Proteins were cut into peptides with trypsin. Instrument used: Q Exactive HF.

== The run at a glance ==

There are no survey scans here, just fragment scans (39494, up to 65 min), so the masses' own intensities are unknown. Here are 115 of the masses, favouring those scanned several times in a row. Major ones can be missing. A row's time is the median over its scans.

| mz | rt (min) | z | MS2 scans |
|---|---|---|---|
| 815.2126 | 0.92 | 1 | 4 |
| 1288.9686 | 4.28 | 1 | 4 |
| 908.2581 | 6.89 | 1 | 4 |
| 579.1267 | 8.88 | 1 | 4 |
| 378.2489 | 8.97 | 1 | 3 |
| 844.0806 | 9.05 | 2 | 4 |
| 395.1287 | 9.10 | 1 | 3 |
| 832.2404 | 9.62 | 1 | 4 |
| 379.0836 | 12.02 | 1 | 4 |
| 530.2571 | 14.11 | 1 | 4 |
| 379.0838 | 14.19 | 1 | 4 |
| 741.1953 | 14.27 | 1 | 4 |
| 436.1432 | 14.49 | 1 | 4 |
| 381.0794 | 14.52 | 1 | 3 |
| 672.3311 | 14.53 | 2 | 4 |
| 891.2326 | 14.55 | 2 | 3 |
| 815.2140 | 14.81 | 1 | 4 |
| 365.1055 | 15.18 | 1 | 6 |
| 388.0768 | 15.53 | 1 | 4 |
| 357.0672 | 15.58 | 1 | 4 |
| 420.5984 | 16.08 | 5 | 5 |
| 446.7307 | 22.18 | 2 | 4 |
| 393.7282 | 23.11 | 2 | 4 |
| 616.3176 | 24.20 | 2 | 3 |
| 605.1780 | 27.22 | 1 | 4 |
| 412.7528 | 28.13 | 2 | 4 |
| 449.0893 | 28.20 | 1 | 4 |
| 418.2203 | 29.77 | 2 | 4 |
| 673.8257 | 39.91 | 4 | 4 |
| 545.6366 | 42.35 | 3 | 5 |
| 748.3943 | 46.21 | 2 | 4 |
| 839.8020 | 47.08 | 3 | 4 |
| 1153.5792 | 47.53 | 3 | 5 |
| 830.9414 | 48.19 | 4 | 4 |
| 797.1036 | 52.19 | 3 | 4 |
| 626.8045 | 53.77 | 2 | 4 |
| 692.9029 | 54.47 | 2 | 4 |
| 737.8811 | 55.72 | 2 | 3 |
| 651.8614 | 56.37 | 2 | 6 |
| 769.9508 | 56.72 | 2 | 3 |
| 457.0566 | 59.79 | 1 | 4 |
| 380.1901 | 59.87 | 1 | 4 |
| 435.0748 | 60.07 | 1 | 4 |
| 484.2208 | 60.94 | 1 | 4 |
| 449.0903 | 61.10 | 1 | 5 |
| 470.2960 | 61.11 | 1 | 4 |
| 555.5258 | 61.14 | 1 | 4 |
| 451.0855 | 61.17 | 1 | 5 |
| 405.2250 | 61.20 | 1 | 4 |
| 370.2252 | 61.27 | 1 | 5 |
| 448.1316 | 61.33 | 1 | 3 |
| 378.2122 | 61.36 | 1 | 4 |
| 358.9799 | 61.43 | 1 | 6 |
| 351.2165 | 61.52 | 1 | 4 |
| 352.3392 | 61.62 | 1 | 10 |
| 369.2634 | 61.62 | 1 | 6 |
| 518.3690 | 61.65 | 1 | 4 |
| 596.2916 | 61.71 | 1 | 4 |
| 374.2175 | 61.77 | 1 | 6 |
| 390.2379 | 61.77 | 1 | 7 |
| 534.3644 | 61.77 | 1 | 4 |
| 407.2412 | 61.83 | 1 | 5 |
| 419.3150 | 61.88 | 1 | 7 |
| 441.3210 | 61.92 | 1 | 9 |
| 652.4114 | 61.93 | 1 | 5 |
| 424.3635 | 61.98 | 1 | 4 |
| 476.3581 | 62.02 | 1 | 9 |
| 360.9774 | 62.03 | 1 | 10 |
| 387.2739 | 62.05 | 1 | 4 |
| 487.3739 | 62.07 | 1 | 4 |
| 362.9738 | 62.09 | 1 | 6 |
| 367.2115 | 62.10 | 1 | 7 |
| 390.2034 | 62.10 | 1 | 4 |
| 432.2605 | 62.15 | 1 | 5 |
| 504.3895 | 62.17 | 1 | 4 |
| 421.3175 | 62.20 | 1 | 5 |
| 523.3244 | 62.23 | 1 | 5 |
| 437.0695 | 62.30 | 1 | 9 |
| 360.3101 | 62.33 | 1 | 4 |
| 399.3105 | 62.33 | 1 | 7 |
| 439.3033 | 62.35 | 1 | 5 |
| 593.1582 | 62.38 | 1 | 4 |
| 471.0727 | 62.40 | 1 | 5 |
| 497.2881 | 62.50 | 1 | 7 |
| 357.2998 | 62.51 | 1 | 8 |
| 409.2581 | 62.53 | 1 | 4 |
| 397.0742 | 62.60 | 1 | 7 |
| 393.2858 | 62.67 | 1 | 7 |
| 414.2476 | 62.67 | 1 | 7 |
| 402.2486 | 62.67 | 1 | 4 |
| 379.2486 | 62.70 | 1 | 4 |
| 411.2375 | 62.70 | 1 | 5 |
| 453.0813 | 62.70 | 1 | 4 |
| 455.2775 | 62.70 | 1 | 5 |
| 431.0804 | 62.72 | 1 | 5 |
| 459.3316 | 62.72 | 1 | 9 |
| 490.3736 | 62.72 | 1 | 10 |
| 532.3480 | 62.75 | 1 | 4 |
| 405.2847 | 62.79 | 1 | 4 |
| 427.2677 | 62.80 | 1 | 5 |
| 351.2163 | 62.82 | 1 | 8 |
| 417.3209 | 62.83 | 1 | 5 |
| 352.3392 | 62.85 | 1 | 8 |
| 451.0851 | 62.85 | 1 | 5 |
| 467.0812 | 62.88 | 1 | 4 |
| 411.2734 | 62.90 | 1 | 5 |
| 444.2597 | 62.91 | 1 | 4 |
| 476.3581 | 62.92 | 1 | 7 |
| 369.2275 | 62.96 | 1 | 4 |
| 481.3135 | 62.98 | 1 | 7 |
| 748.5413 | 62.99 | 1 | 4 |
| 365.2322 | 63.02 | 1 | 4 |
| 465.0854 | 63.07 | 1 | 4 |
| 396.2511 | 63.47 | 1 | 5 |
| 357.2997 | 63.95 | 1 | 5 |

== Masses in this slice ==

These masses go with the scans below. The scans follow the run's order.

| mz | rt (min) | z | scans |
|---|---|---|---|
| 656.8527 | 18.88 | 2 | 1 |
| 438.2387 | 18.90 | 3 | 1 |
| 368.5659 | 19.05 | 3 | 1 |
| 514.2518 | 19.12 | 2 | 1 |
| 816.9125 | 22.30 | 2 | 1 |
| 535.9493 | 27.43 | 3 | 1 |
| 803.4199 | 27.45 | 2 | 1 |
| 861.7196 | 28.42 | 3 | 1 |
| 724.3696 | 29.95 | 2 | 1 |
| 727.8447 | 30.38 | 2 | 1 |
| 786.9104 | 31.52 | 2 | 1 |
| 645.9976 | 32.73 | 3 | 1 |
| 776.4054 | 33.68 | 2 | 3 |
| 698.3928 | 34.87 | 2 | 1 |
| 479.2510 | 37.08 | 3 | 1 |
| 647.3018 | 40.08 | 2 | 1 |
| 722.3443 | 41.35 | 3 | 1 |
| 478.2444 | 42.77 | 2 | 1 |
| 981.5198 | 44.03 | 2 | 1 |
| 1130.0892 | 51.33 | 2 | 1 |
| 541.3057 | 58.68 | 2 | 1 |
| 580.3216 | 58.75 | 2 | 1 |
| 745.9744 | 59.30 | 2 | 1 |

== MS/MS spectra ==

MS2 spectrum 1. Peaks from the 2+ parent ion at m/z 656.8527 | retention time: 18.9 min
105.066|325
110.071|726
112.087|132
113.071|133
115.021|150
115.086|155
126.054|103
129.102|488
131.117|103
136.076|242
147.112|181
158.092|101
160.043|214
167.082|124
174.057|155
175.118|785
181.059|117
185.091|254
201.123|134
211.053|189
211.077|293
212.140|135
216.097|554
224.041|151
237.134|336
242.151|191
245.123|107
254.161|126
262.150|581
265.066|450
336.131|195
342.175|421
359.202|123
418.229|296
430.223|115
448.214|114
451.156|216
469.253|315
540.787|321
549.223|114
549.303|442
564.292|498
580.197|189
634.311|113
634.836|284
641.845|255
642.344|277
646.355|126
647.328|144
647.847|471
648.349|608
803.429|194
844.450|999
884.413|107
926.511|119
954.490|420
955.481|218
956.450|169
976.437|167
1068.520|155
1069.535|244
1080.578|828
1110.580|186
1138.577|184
Best hit: SQPRPTLSSPSR (firm)
Fragment annotation: {"112.087": "Imm-R-NH3", "158.092": "y1-NH3", "167.082": "int SP-H2O", "175.118": "y1", "185.091": "int SP", "201.123": "int LS", "216.097": "b2", "245.123": "y2-NH3", "254.161": "int PR", "262.150": "y2", "342.175": "y3-NH3", "359.202": "y3", "469.253": "b4", "540.787": "y10-NH3++", "549.303": "y10++", "646.355": "y6", "647.847": "precursor-H2O++", "648.349": "precursor-H2O++ isotope", "844.450": "y8", "954.490": "b9", "1080.578": "y10-NH3", "1110.580": "a11", "1138.577": "b11"}

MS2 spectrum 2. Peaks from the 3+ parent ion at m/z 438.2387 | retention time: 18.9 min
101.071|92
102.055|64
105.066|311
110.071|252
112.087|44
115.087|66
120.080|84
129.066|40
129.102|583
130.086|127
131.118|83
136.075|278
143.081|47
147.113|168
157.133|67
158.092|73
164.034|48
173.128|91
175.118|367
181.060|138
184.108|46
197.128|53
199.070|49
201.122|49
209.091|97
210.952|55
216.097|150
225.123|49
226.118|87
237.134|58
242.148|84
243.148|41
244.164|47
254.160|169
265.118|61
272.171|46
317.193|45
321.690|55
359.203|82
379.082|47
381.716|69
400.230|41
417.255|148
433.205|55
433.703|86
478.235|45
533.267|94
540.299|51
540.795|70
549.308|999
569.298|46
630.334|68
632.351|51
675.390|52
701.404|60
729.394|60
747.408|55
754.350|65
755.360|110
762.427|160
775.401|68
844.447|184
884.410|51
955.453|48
Same neutral mass as scan 1, in a different charge state and at about the same time. Shared peaks include scan 1's b2, y1, y3, y8 and y10++.
Best hit: SQPRPTLSSPSR (good)
Fragment annotation: {"101.071": "Imm-Q", "112.087": "Imm-R-NH3", "158.092": "y1-NH3", "175.118": "y1", "199.070": "b2-NH3", "216.097": "b2", "359.203": "y3", "381.716": "b7-H2O++", "533.267": "y5", "540.299": "y10-H2O++", "540.795": "y10-NH3++", "549.308": "y10++", "729.394": "y7-H2O", "747.408": "y7", "762.427": "b7-H2O", "844.447": "y8"}

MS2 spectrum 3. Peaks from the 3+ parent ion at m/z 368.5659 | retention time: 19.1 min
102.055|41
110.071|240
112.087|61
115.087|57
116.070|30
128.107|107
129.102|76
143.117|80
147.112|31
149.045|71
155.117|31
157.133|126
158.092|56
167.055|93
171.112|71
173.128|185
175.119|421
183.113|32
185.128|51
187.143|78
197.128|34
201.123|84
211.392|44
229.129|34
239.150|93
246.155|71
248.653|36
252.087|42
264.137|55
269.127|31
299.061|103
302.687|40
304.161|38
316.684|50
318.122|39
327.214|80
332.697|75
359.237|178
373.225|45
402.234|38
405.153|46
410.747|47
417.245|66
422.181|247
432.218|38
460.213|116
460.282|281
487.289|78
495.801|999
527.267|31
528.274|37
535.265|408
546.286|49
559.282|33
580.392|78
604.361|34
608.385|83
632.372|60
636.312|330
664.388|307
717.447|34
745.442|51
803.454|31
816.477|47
Best hit: LAVRPAHLAR (firm)
Fragment annotation: {"110.071": "Imm-H", "112.087": "Imm-R-NH3", "143.117": "int AV-CO", "157.133": "a2", "158.092": "y1-NH3", "171.112": "int AV", "175.119": "y1", "185.128": "b2", "229.129": "y2-NH3", "246.155": "y2", "248.653": "y4++", "327.214": "int AVR", "332.697": "y6++", "359.237": "y3", "373.225": "b7++", "402.234": "y7-NH3++", "410.747": "y7++", "460.282": "y8++", "487.289": "y9-NH3++", "495.801": "y9++", "580.392": "a6", "608.385": "b6", "664.388": "y6", "717.447": "a7", "745.442": "b7", "803.454": "y7-NH3"}

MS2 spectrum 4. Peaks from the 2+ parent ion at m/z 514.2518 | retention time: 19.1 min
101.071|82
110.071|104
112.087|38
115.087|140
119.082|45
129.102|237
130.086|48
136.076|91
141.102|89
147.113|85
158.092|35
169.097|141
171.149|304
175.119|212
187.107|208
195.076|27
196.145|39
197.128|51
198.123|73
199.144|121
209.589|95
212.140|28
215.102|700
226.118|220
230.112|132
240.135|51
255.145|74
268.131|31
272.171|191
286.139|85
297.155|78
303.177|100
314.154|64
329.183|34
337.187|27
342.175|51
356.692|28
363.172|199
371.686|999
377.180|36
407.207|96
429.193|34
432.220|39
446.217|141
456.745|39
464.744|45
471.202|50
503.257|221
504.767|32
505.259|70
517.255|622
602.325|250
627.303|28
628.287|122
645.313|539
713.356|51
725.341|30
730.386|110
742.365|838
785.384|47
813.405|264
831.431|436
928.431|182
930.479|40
Best hit: VDAPQAC[+71.0371]PR (good)
Fragment annotation: {"101.071": "Imm-Q", "112.087": "Imm-R-NH3", "141.102": "int AP-CO", "158.092": "y1-NH3", "169.097": "int AP", "175.119": "y1", "187.107": "a2", "198.123": "int PQ-CO", "215.102": "b2", "226.118": "int PQ", "255.145": "y2-NH3", "268.131": "b3-H2O", "272.171": "y2", "286.139": "b3", "297.155": "int APQ", "363.172": "y6-NH3++", "371.686": "y6++", "407.207": "y7++", "429.193": "y3-NH3", "446.217": "y3", "471.202": "int PQAC[+71.0371]", "517.255": "y4", "628.287": "y5-NH3", "645.313": "y5", "725.341": "y6-NH3", "742.365": "y6", "813.405": "y7", "928.431": "y8"}

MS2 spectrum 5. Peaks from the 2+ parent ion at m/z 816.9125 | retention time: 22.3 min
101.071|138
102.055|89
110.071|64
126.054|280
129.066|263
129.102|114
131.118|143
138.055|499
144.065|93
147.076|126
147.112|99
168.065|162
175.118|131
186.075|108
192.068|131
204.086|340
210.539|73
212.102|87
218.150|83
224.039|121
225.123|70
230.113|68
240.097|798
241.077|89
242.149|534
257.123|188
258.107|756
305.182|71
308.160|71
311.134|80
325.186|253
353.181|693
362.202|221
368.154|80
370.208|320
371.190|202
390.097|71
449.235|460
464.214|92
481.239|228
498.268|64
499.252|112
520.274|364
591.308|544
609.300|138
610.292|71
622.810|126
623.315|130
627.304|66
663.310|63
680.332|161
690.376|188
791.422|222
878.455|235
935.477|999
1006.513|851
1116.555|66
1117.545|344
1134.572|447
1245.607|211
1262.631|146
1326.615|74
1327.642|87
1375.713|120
Best hit: EQLQQAGSTVAASGSAK (firm)
Fragment annotation: {"101.071": "Imm-Q", "102.055": "a1", "129.066": "int AG", "129.102": "y1-H2O", "147.112": "y1", "218.150": "y2", "230.113": "a2", "240.097": "b2-H2O", "242.149": "int QL", "257.123": "int QQ", "258.107": "b2", "305.182": "y3", "353.181": "b3-H2O", "362.202": "y4", "370.208": "int QLQ", "371.190": "b3", "449.235": "y5", "481.239": "b4-H2O", "498.268": "int QLQQ", "499.252": "b4", "520.274": "y6", "591.308": "y7", "609.300": "b5-H2O", "622.810": "y14-H2O++", "623.315": "y14-H2O++ isotope", "627.304": "b5", "680.332": "b6-H2O", "690.376": "y8", "791.422": "y9", "878.455": "y10", "935.477": "y11", "1006.513": "y12", "1116.555": "y13-H2O", "1117.545": "y13-NH3", "1134.572": "y13", "1245.607": "y14-NH3", "1262.631": "y14", "1375.713": "y15"}

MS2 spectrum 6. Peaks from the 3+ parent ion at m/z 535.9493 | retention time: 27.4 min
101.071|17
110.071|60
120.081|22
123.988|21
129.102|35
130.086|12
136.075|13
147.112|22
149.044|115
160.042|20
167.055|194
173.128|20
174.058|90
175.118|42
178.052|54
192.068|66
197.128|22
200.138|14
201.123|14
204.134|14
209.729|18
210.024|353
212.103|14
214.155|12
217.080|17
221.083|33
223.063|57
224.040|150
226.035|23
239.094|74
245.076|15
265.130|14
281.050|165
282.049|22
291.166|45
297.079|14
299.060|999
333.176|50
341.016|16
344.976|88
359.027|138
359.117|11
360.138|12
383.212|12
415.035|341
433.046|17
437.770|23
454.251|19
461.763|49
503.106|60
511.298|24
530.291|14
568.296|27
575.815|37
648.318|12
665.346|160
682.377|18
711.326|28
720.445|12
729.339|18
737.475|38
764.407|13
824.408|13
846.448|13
Best hit: QLQTEEIVPNAAHR (good)
Fragment annotation: {"101.071": "a1", "110.071": "Imm-H", "175.118": "y1", "214.155": "a2", "333.176": "y6++", "383.212": "y3", "454.251": "y4", "568.296": "y5", "648.318": "y6-NH3", "665.346": "y6", "711.326": "b6-H2O", "729.339": "b6", "764.407": "y7", "824.408": "b7-H2O"}

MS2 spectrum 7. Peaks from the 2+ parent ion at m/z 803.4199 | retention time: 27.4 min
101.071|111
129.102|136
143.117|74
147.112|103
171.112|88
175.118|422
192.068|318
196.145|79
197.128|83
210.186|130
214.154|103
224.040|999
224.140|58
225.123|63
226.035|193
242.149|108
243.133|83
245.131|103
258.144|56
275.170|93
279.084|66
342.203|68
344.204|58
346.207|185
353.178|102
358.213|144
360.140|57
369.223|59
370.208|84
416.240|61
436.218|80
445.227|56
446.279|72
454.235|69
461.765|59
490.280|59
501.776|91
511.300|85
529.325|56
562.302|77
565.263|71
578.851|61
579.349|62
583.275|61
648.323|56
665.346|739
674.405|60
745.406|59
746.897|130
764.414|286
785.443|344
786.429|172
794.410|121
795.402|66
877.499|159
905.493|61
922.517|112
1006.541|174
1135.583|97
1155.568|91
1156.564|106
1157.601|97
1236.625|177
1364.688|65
Same neutral mass as scan 6, in a different charge state and at about the same time. Shared peaks include that scan's y1, y6 and y7.
Best hit: QLQTEEIVPNAAHR (firm)
Fragment annotation: {"101.071": "a1", "175.118": "y1", "214.154": "a2", "224.140": "b2-H2O", "225.123": "b2-NH3", "242.149": "b2", "342.203": "int EIV", "353.178": "b3-NH3", "360.140": "int TEE", "370.208": "b3", "583.275": "b5-NH3", "648.323": "y6-NH3", "665.346": "y6", "764.414": "y7", "794.410": "precursor-H2O++", "877.499": "y8", "1006.541": "y9", "1135.583": "y10", "1236.625": "y11", "1364.688": "y12"}

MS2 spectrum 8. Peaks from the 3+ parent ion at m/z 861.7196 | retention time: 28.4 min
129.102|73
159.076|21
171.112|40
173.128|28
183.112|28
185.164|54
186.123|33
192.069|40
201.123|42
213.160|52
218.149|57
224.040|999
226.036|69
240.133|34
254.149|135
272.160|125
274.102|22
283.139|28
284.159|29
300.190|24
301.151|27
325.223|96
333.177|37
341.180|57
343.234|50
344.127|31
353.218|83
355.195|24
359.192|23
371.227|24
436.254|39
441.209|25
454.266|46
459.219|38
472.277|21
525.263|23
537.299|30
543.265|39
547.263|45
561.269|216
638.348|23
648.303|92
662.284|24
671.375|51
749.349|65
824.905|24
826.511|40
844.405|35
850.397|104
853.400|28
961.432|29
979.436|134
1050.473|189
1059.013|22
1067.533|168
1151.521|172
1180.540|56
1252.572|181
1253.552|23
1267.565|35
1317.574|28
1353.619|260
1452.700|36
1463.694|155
Best hit: none found
A peptide near this m/z would explain some peaks: IGTVTTTAETTSPMDAK [z=2] - b2 171.112, y2 218.149, b3 272.160, y3 333.177, b4 371.227, b5 472.277, y5 561.269, y6 648.303, y7 749.349, y8 850.397, y9 979.436, y10 1050.473, y11 1151.521, y12 1252.572, y13 1353.619

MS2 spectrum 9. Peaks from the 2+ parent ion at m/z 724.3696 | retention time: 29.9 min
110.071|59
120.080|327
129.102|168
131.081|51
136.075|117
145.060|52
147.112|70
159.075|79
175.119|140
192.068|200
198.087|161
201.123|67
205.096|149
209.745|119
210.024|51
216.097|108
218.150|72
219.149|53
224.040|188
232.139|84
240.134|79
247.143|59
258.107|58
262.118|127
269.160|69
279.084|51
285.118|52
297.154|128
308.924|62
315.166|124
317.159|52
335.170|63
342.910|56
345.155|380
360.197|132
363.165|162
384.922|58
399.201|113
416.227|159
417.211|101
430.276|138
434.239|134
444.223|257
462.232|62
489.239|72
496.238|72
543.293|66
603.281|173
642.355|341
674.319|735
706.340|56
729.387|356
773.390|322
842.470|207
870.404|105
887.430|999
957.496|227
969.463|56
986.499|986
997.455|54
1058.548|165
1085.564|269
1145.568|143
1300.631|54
Best hit: FGGTVVNVANEQGR (firm)
Fragment annotation: {"120.080": "Imm-F", "131.081": "int GT-CO", "159.075": "int GT", "175.119": "y1", "198.087": "int GGT-H2O", "201.123": "int TV", "205.096": "b2", "216.097": "int GGT", "232.139": "y2", "258.107": "int EQ", "262.118": "b3", "315.166": "int GGTV", "335.170": "a4", "345.155": "b4-H2O", "360.197": "y3", "363.165": "b4", "434.239": "a5", "444.223": "y8++", "462.232": "b5", "489.239": "y4", "543.293": "y10++", "603.281": "y5", "674.319": "y6", "773.390": "y7", "870.404": "y8-NH3", "887.430": "y8", "969.463": "y9-NH3", "986.499": "y9", "1085.564": "y10"}

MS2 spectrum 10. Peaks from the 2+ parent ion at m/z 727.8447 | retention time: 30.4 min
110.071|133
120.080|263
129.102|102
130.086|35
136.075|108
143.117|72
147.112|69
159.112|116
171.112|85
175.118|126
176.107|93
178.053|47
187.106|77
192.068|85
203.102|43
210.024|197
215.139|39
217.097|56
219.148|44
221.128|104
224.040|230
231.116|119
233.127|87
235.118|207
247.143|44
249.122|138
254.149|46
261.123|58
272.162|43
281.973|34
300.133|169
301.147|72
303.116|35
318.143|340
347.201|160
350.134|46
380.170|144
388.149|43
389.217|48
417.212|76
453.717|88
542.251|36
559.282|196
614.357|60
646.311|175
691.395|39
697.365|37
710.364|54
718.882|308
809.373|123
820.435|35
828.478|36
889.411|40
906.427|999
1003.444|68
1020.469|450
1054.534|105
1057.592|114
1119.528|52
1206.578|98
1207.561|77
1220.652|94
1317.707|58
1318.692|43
Best hit: FTSVNPYSPDATR (good)
Fragment annotation: {"120.080": "Imm-F", "136.075": "Imm-Y", "159.112": "int SV-CO", "175.118": "y1", "187.106": "int SV", "221.128": "a2", "231.116": "b2-H2O", "233.127": "int PY-CO", "249.122": "b2", "261.123": "int PY", "301.147": "int SVN", "318.143": "b3-H2O", "347.201": "y3", "417.212": "b4-H2O", "453.717": "y8++", "542.251": "y5-NH3", "559.282": "y5", "646.311": "b6", "809.373": "b7", "889.411": "y8-NH3", "906.427": "y8", "1003.444": "y9-NH3", "1020.469": "y9", "1119.528": "y10", "1206.578": "y11"}

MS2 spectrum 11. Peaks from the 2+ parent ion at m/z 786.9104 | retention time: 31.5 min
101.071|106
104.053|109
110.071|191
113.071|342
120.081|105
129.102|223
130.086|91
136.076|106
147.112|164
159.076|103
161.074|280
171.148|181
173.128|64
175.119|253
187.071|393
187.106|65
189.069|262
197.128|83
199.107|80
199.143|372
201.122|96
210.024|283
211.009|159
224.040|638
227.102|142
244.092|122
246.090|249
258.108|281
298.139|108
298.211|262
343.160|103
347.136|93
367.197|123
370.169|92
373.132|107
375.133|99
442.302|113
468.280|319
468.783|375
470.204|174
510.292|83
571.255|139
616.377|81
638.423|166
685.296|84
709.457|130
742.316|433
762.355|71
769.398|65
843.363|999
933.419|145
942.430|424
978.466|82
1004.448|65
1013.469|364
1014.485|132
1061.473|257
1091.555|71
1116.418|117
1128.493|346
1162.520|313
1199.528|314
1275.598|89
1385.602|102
Best hit: VVVITGAGNGMGEAAAR (firm)
Fragment annotation: {"104.053": "Imm-M", "171.148": "a2", "175.119": "y1", "199.143": "b2", "298.211": "b3", "762.355": "y8", "933.419": "y10", "1004.448": "y11", "1061.473": "y12", "1162.520": "y13", "1275.598": "y14"}

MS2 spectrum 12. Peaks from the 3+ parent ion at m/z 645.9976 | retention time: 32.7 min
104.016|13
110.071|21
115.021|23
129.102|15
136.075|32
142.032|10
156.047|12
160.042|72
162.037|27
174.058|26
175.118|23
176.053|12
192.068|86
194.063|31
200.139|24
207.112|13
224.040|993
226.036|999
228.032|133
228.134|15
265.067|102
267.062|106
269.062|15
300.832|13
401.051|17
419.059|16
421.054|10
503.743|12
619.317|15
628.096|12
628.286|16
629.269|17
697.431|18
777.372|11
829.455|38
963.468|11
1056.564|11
Best hit: AALQHYAHNTPIVDMVR (fair)
Fragment annotation: {"110.071": "Imm-H", "136.075": "Imm-Y", "175.118": "y1", "503.743": "b9++", "619.317": "y5", "829.455": "y7"}

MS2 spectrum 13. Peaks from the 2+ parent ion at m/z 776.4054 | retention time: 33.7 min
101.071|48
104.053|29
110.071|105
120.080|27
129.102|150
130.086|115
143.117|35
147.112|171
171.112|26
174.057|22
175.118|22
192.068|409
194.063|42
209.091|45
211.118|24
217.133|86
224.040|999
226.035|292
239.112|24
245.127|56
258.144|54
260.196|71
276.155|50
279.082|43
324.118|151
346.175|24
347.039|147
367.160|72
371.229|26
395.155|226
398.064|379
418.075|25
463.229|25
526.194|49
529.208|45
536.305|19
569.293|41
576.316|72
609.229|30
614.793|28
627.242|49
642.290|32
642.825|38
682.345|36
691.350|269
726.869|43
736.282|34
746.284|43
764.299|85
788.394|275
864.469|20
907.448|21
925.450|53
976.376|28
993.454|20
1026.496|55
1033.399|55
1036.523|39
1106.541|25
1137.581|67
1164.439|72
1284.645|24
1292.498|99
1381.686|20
Best hit: VAPFTGDKAEFIEK (firm)
Fragment annotation: {"120.080": "Imm-F", "129.102": "y1-H2O", "130.086": "y1-NH3", "143.117": "a2", "147.112": "y1", "171.112": "b2", "258.144": "y2-H2O", "276.155": "y2", "371.229": "y3-H2O", "536.305": "y4", "569.293": "y10++", "642.825": "y11++", "682.345": "y12-H2O++", "691.350": "y12++", "726.869": "y13++", "864.469": "y7", "1036.523": "y9", "1137.581": "y10", "1284.645": "y11", "1381.686": "y12"}

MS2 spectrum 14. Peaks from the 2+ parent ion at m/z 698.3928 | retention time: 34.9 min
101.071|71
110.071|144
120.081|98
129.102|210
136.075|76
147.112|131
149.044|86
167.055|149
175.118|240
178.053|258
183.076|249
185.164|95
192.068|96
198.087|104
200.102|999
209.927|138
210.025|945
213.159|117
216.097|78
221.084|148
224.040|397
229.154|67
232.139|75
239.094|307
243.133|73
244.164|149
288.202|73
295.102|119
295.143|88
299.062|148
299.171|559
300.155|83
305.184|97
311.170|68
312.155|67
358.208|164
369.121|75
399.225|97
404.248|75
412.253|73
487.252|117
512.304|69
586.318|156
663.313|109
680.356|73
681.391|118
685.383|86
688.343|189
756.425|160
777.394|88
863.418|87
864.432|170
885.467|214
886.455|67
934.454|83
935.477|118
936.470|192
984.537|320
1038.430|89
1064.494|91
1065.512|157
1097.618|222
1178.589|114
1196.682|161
Best hit: AQVIVEAVVENPK (firm)
Fragment annotation: {"101.071": "Imm-Q", "129.102": "y1-H2O", "147.112": "y1", "183.076": "b2-NH3", "200.102": "b2", "244.164": "y2", "299.171": "b3", "300.155": "int VEA", "358.208": "y3", "399.225": "int VEAV", "412.253": "b4", "487.252": "y4", "586.318": "y5", "685.383": "y6", "756.425": "y7", "885.467": "y8", "984.537": "y9", "1097.618": "y10", "1196.682": "y11"}

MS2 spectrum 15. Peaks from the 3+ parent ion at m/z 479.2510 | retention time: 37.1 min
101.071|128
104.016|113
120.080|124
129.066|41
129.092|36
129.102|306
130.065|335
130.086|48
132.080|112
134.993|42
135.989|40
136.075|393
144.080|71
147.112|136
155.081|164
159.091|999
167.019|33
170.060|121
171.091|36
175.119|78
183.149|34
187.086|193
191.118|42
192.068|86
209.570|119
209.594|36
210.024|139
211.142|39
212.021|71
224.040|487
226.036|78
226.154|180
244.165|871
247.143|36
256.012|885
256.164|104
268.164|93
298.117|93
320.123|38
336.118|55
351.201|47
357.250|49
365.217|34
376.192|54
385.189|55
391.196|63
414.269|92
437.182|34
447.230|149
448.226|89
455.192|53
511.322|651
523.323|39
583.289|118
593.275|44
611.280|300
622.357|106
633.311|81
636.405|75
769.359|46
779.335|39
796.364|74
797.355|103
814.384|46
Best hit: KFDGYWQPGLPK (firm)
Fragment annotation: {"101.071": "Imm-Q", "120.080": "Imm-F", "129.102": "y1-H2O", "130.086": "y1-NH3", "136.075": "Imm-Y", "147.112": "y1", "155.081": "int PG", "159.091": "Imm-W", "183.149": "int LP-CO", "211.142": "int LP", "226.154": "y2-H2O", "244.165": "y2", "256.164": "y5++", "268.164": "int PGL", "320.123": "int FDG", "336.118": "int DGY", "357.250": "y3", "365.217": "int PGLP", "391.196": "b3", "414.269": "y4", "511.322": "y5", "583.289": "a5", "593.275": "b5-H2O", "611.280": "b5", "622.357": "y6-NH3", "769.359": "a6", "797.355": "b6"}

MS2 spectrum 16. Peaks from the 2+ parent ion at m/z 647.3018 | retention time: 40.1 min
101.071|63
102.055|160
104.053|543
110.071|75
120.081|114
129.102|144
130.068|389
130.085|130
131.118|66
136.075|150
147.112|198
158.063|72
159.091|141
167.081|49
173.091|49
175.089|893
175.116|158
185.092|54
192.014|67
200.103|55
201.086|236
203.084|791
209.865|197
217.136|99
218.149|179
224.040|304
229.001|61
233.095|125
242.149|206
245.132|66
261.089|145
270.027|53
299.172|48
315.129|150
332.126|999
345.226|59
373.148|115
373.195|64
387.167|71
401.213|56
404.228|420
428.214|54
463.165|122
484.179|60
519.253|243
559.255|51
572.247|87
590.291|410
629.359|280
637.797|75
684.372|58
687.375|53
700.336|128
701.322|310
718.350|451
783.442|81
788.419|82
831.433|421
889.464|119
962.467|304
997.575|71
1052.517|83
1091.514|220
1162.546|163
Best hit: MAEMIQADWAK (firm)
Fragment annotation: {"101.071": "Imm-Q", "102.055": "Imm-E", "104.053": "Imm-M", "129.102": "y1-H2O", "130.085": "y1-NH3", "147.112": "y1", "159.091": "Imm-W", "173.091": "int AE-CO", "175.089": "a2", "200.103": "int QA", "201.086": "int AE", "203.084": "b2", "217.136": "int MI-CO", "218.149": "y2", "233.095": "int EM-CO", "242.149": "int IQ", "245.132": "int MI", "261.089": "int EM", "315.129": "int QAD", "332.126": "b3", "373.148": "int ADW", "404.228": "y3", "428.214": "int IQAD", "463.165": "b4", "519.253": "y4", "590.291": "y5", "700.336": "y6-H2O", "701.322": "y6-NH3", "718.350": "y6", "831.433": "y7", "962.467": "y8", "1091.514": "y9", "1162.546": "y10"}

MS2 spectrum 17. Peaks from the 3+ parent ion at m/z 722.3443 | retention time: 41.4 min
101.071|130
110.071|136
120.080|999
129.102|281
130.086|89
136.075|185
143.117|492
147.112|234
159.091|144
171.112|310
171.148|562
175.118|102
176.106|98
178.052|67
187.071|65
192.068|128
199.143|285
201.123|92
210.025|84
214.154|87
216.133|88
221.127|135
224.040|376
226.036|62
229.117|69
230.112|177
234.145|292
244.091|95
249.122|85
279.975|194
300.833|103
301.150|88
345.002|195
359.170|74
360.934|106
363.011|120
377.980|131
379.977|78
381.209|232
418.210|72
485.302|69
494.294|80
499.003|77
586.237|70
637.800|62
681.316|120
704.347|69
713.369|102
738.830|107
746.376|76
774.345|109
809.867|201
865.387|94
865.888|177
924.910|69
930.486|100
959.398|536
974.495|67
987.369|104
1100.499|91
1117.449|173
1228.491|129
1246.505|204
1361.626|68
Best hit: AVFTQAADSDNDHDLALFSK (firm)
Fragment annotation: {"101.071": "Imm-Q", "110.071": "Imm-H", "120.080": "Imm-F", "129.102": "y1-H2O", "130.086": "y1-NH3", "143.117": "a2", "147.112": "y1", "171.112": "b2", "216.133": "y2-H2O", "234.145": "y2", "301.150": "int TQA", "381.209": "y3", "494.294": "y4", "637.800": "y11++", "681.316": "y12++", "738.830": "y13++", "774.345": "y14++", "809.867": "y15++", "865.387": "y16-NH3++", "865.888": "y16-NH3++ isotope", "1361.626": "y12"}

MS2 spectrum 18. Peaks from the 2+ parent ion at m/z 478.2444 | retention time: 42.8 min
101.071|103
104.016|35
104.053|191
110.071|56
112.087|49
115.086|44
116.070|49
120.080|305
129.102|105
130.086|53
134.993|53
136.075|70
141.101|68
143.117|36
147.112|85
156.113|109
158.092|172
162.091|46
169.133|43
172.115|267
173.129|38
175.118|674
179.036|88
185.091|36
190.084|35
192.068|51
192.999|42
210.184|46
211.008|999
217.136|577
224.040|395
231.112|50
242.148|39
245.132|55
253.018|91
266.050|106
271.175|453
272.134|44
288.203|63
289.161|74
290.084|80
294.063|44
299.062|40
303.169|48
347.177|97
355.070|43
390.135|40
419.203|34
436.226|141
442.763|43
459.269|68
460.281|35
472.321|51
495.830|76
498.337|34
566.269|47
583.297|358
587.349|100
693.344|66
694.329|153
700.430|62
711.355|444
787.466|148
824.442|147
Best hit: MLQFFNR (firm)
Fragment annotation: {"101.071": "Imm-Q", "104.053": "Imm-M", "112.087": "Imm-R-NH3", "120.080": "Imm-F", "158.092": "y1-NH3", "175.118": "y1", "217.136": "a2", "242.148": "int LQ", "245.132": "b2", "272.134": "y2-NH3", "289.161": "y2", "419.203": "y3-NH3", "436.226": "y3", "566.269": "y4-NH3", "583.297": "y4", "694.329": "y5-NH3", "711.355": "y5", "824.442": "y6"}

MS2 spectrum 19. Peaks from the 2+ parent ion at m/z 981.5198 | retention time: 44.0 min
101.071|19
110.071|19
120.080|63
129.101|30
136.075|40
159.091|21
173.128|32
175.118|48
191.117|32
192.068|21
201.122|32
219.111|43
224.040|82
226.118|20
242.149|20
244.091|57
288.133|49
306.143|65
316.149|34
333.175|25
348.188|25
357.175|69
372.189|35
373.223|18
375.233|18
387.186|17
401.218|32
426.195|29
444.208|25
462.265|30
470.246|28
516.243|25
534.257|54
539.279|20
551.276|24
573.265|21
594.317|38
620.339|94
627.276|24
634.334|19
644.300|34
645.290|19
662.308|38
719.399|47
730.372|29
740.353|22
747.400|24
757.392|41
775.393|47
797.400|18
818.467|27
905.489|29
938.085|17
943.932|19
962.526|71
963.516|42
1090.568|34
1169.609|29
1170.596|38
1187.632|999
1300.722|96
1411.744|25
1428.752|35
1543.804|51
Best hit: FASLDQLPQGSVVGTSSLR (firm)
Fragment annotation: {"101.071": "Imm-Q", "120.080": "Imm-F", "173.128": "int SL-CO", "175.118": "y1", "191.117": "a2", "201.122": "int SL", "219.111": "b2", "226.118": "int PQ", "242.149": "int QL", "244.091": "int DQ", "288.133": "b3-H2O", "306.143": "b3", "316.149": "int SLD", "357.175": "int LDQ", "375.233": "y3", "387.186": "int ASLD", "401.218": "b4-H2O", "444.208": "int SLDQ", "462.265": "y4", "516.243": "b5-H2O", "534.257": "b5", "594.317": "y12++", "620.339": "y6", "644.300": "b6-H2O", "645.290": "b6-NH3", "662.308": "b6", "719.399": "y7", "747.400": "a7", "757.392": "b7-H2O", "775.393": "b7", "818.467": "y8", "905.489": "y9", "962.526": "y10", "1090.568": "y11", "1169.609": "y12-H2O", "1170.596": "y12-NH3", "1187.632": "y12", "1300.722": "y13", "1411.744": "y14-NH3", "1428.752": "y14", "1543.804": "y15"}

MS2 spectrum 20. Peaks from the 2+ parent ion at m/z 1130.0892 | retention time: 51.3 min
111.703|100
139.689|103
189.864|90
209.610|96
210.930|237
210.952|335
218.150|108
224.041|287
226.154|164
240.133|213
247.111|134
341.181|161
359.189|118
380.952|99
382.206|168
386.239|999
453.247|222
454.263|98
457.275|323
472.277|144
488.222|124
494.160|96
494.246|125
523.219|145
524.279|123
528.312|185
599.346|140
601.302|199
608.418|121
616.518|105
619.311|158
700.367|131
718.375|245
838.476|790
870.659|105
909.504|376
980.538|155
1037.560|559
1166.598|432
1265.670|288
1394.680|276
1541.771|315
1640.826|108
Best hit: TGSLIM[+15.9949]VFEVEGAAPAAAAAPAAK (firm)
Fragment annotation: {"218.150": "y2", "240.133": "int AAP", "247.111": "int M[+15.9949]V", "341.181": "b4-H2O", "359.189": "b4", "382.206": "int PAAAA", "386.239": "y4", "454.263": "b5-H2O", "457.275": "y5", "472.277": "b5", "523.219": "int M[+15.9949]VFE", "528.312": "y6", "599.346": "y7", "601.302": "b6-H2O", "619.311": "b6", "700.367": "b7-H2O", "718.375": "b7", "838.476": "y10", "909.504": "y11", "980.538": "y12", "1037.560": "y13", "1166.598": "y14", "1265.670": "y15", "1541.771": "y17", "1640.826": "y18"}

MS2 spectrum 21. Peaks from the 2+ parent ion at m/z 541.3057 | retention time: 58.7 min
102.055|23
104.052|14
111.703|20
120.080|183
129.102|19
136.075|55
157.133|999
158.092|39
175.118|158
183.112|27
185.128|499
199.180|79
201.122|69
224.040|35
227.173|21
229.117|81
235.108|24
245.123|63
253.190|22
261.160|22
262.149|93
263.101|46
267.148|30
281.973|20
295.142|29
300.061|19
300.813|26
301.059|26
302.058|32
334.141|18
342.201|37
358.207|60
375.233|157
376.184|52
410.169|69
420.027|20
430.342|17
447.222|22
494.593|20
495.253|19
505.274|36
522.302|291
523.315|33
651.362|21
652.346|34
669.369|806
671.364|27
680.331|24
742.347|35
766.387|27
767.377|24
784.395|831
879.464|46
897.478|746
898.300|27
Best hit: ALLDFFLSR (firm)
Fragment annotation: {"120.080": "Imm-F", "157.133": "a2", "158.092": "y1-NH3", "175.118": "y1", "183.112": "int LS-H2O", "185.128": "b2", "199.180": "int LL-CO", "201.122": "int LS", "227.173": "int LL", "229.117": "int LD", "235.108": "int DF-CO", "245.123": "y2-NH3", "261.160": "int FL", "262.149": "y2", "263.101": "int DF", "267.148": "int FF-CO", "295.142": "int FF", "342.201": "int LLD", "358.207": "y3-NH3", "375.233": "y3", "376.184": "int LDF", "410.169": "int DFF", "505.274": "y4-NH3", "522.302": "y4", "651.362": "y5-H2O", "652.346": "y5-NH3", "669.369": "y5", "766.387": "y6-H2O", "784.395": "y6", "879.464": "y7-H2O", "897.478": "y7"}

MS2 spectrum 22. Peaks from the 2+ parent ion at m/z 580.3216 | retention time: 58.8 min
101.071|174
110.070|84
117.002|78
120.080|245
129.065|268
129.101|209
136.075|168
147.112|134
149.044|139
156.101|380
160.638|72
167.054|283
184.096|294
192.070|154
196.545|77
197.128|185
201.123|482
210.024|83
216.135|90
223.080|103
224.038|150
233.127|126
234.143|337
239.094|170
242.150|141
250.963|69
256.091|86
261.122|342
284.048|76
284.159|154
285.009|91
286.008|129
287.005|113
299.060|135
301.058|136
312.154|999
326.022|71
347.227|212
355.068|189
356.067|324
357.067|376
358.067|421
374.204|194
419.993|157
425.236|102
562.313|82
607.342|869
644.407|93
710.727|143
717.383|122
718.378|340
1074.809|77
Best hit: no peptide assigned

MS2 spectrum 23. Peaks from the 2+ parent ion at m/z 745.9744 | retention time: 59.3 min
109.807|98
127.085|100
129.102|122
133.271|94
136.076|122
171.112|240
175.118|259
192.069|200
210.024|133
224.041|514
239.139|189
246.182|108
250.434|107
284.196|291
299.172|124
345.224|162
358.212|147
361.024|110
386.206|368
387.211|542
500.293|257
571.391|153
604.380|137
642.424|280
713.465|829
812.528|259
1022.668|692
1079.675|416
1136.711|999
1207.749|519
Best hit: LGLAGGPLVAALILGR (firm)
Fragment annotation: {"171.112": "b2", "175.118": "y1", "284.196": "b3", "299.172": "int GLAG", "345.224": "y3", "571.391": "y5", "604.380": "y13++", "642.424": "y6", "713.465": "y7", "812.528": "y8", "1022.668": "y10", "1136.711": "y12", "1207.749": "y13"}

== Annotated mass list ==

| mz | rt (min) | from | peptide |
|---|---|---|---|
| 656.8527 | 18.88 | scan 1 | SQPRPTLSSPSR |
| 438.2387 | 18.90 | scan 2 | SQPRPTLSSPSR |
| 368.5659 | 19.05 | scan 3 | LAVRPAHLAR |
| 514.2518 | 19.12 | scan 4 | VDAPQAC[+71.0371]PR |
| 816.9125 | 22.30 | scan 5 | EQLQQAGSTVAASGSAK |
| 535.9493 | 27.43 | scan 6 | QLQTEEIVPNAAHR |
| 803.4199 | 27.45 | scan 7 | QLQTEEIVPNAAHR |
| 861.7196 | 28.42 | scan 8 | unknown |
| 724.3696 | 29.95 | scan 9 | FGGTVVNVANEQGR |
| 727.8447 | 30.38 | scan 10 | FTSVNPYSPDATR |
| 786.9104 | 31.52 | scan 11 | VVVITGAGNGMGEAAAR |
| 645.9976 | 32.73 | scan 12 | AALQHYAHNTPIVDMVR (uncertain) |
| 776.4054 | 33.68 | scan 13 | VAPFTGDKAEFIEK |
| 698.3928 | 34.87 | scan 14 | AQVIVEAVVENPK |
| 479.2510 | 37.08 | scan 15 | KFDGYWQPGLPK |
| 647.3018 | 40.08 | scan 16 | MAEMIQADWAK |
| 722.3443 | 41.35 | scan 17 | AVFTQAADSDNDHDLALFSK |
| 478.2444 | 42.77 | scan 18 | MLQFFNR |
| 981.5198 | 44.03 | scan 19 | FASLDQLPQGSVVGTSSLR |
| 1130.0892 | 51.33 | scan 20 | TGSLIM[+15.9949]VFEVEGAAPAAAAAPAAK |
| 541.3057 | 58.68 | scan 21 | ALLDFFLSR |
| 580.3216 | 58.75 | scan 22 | unknown |
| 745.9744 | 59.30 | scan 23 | LGLAGGPLVAALILGR |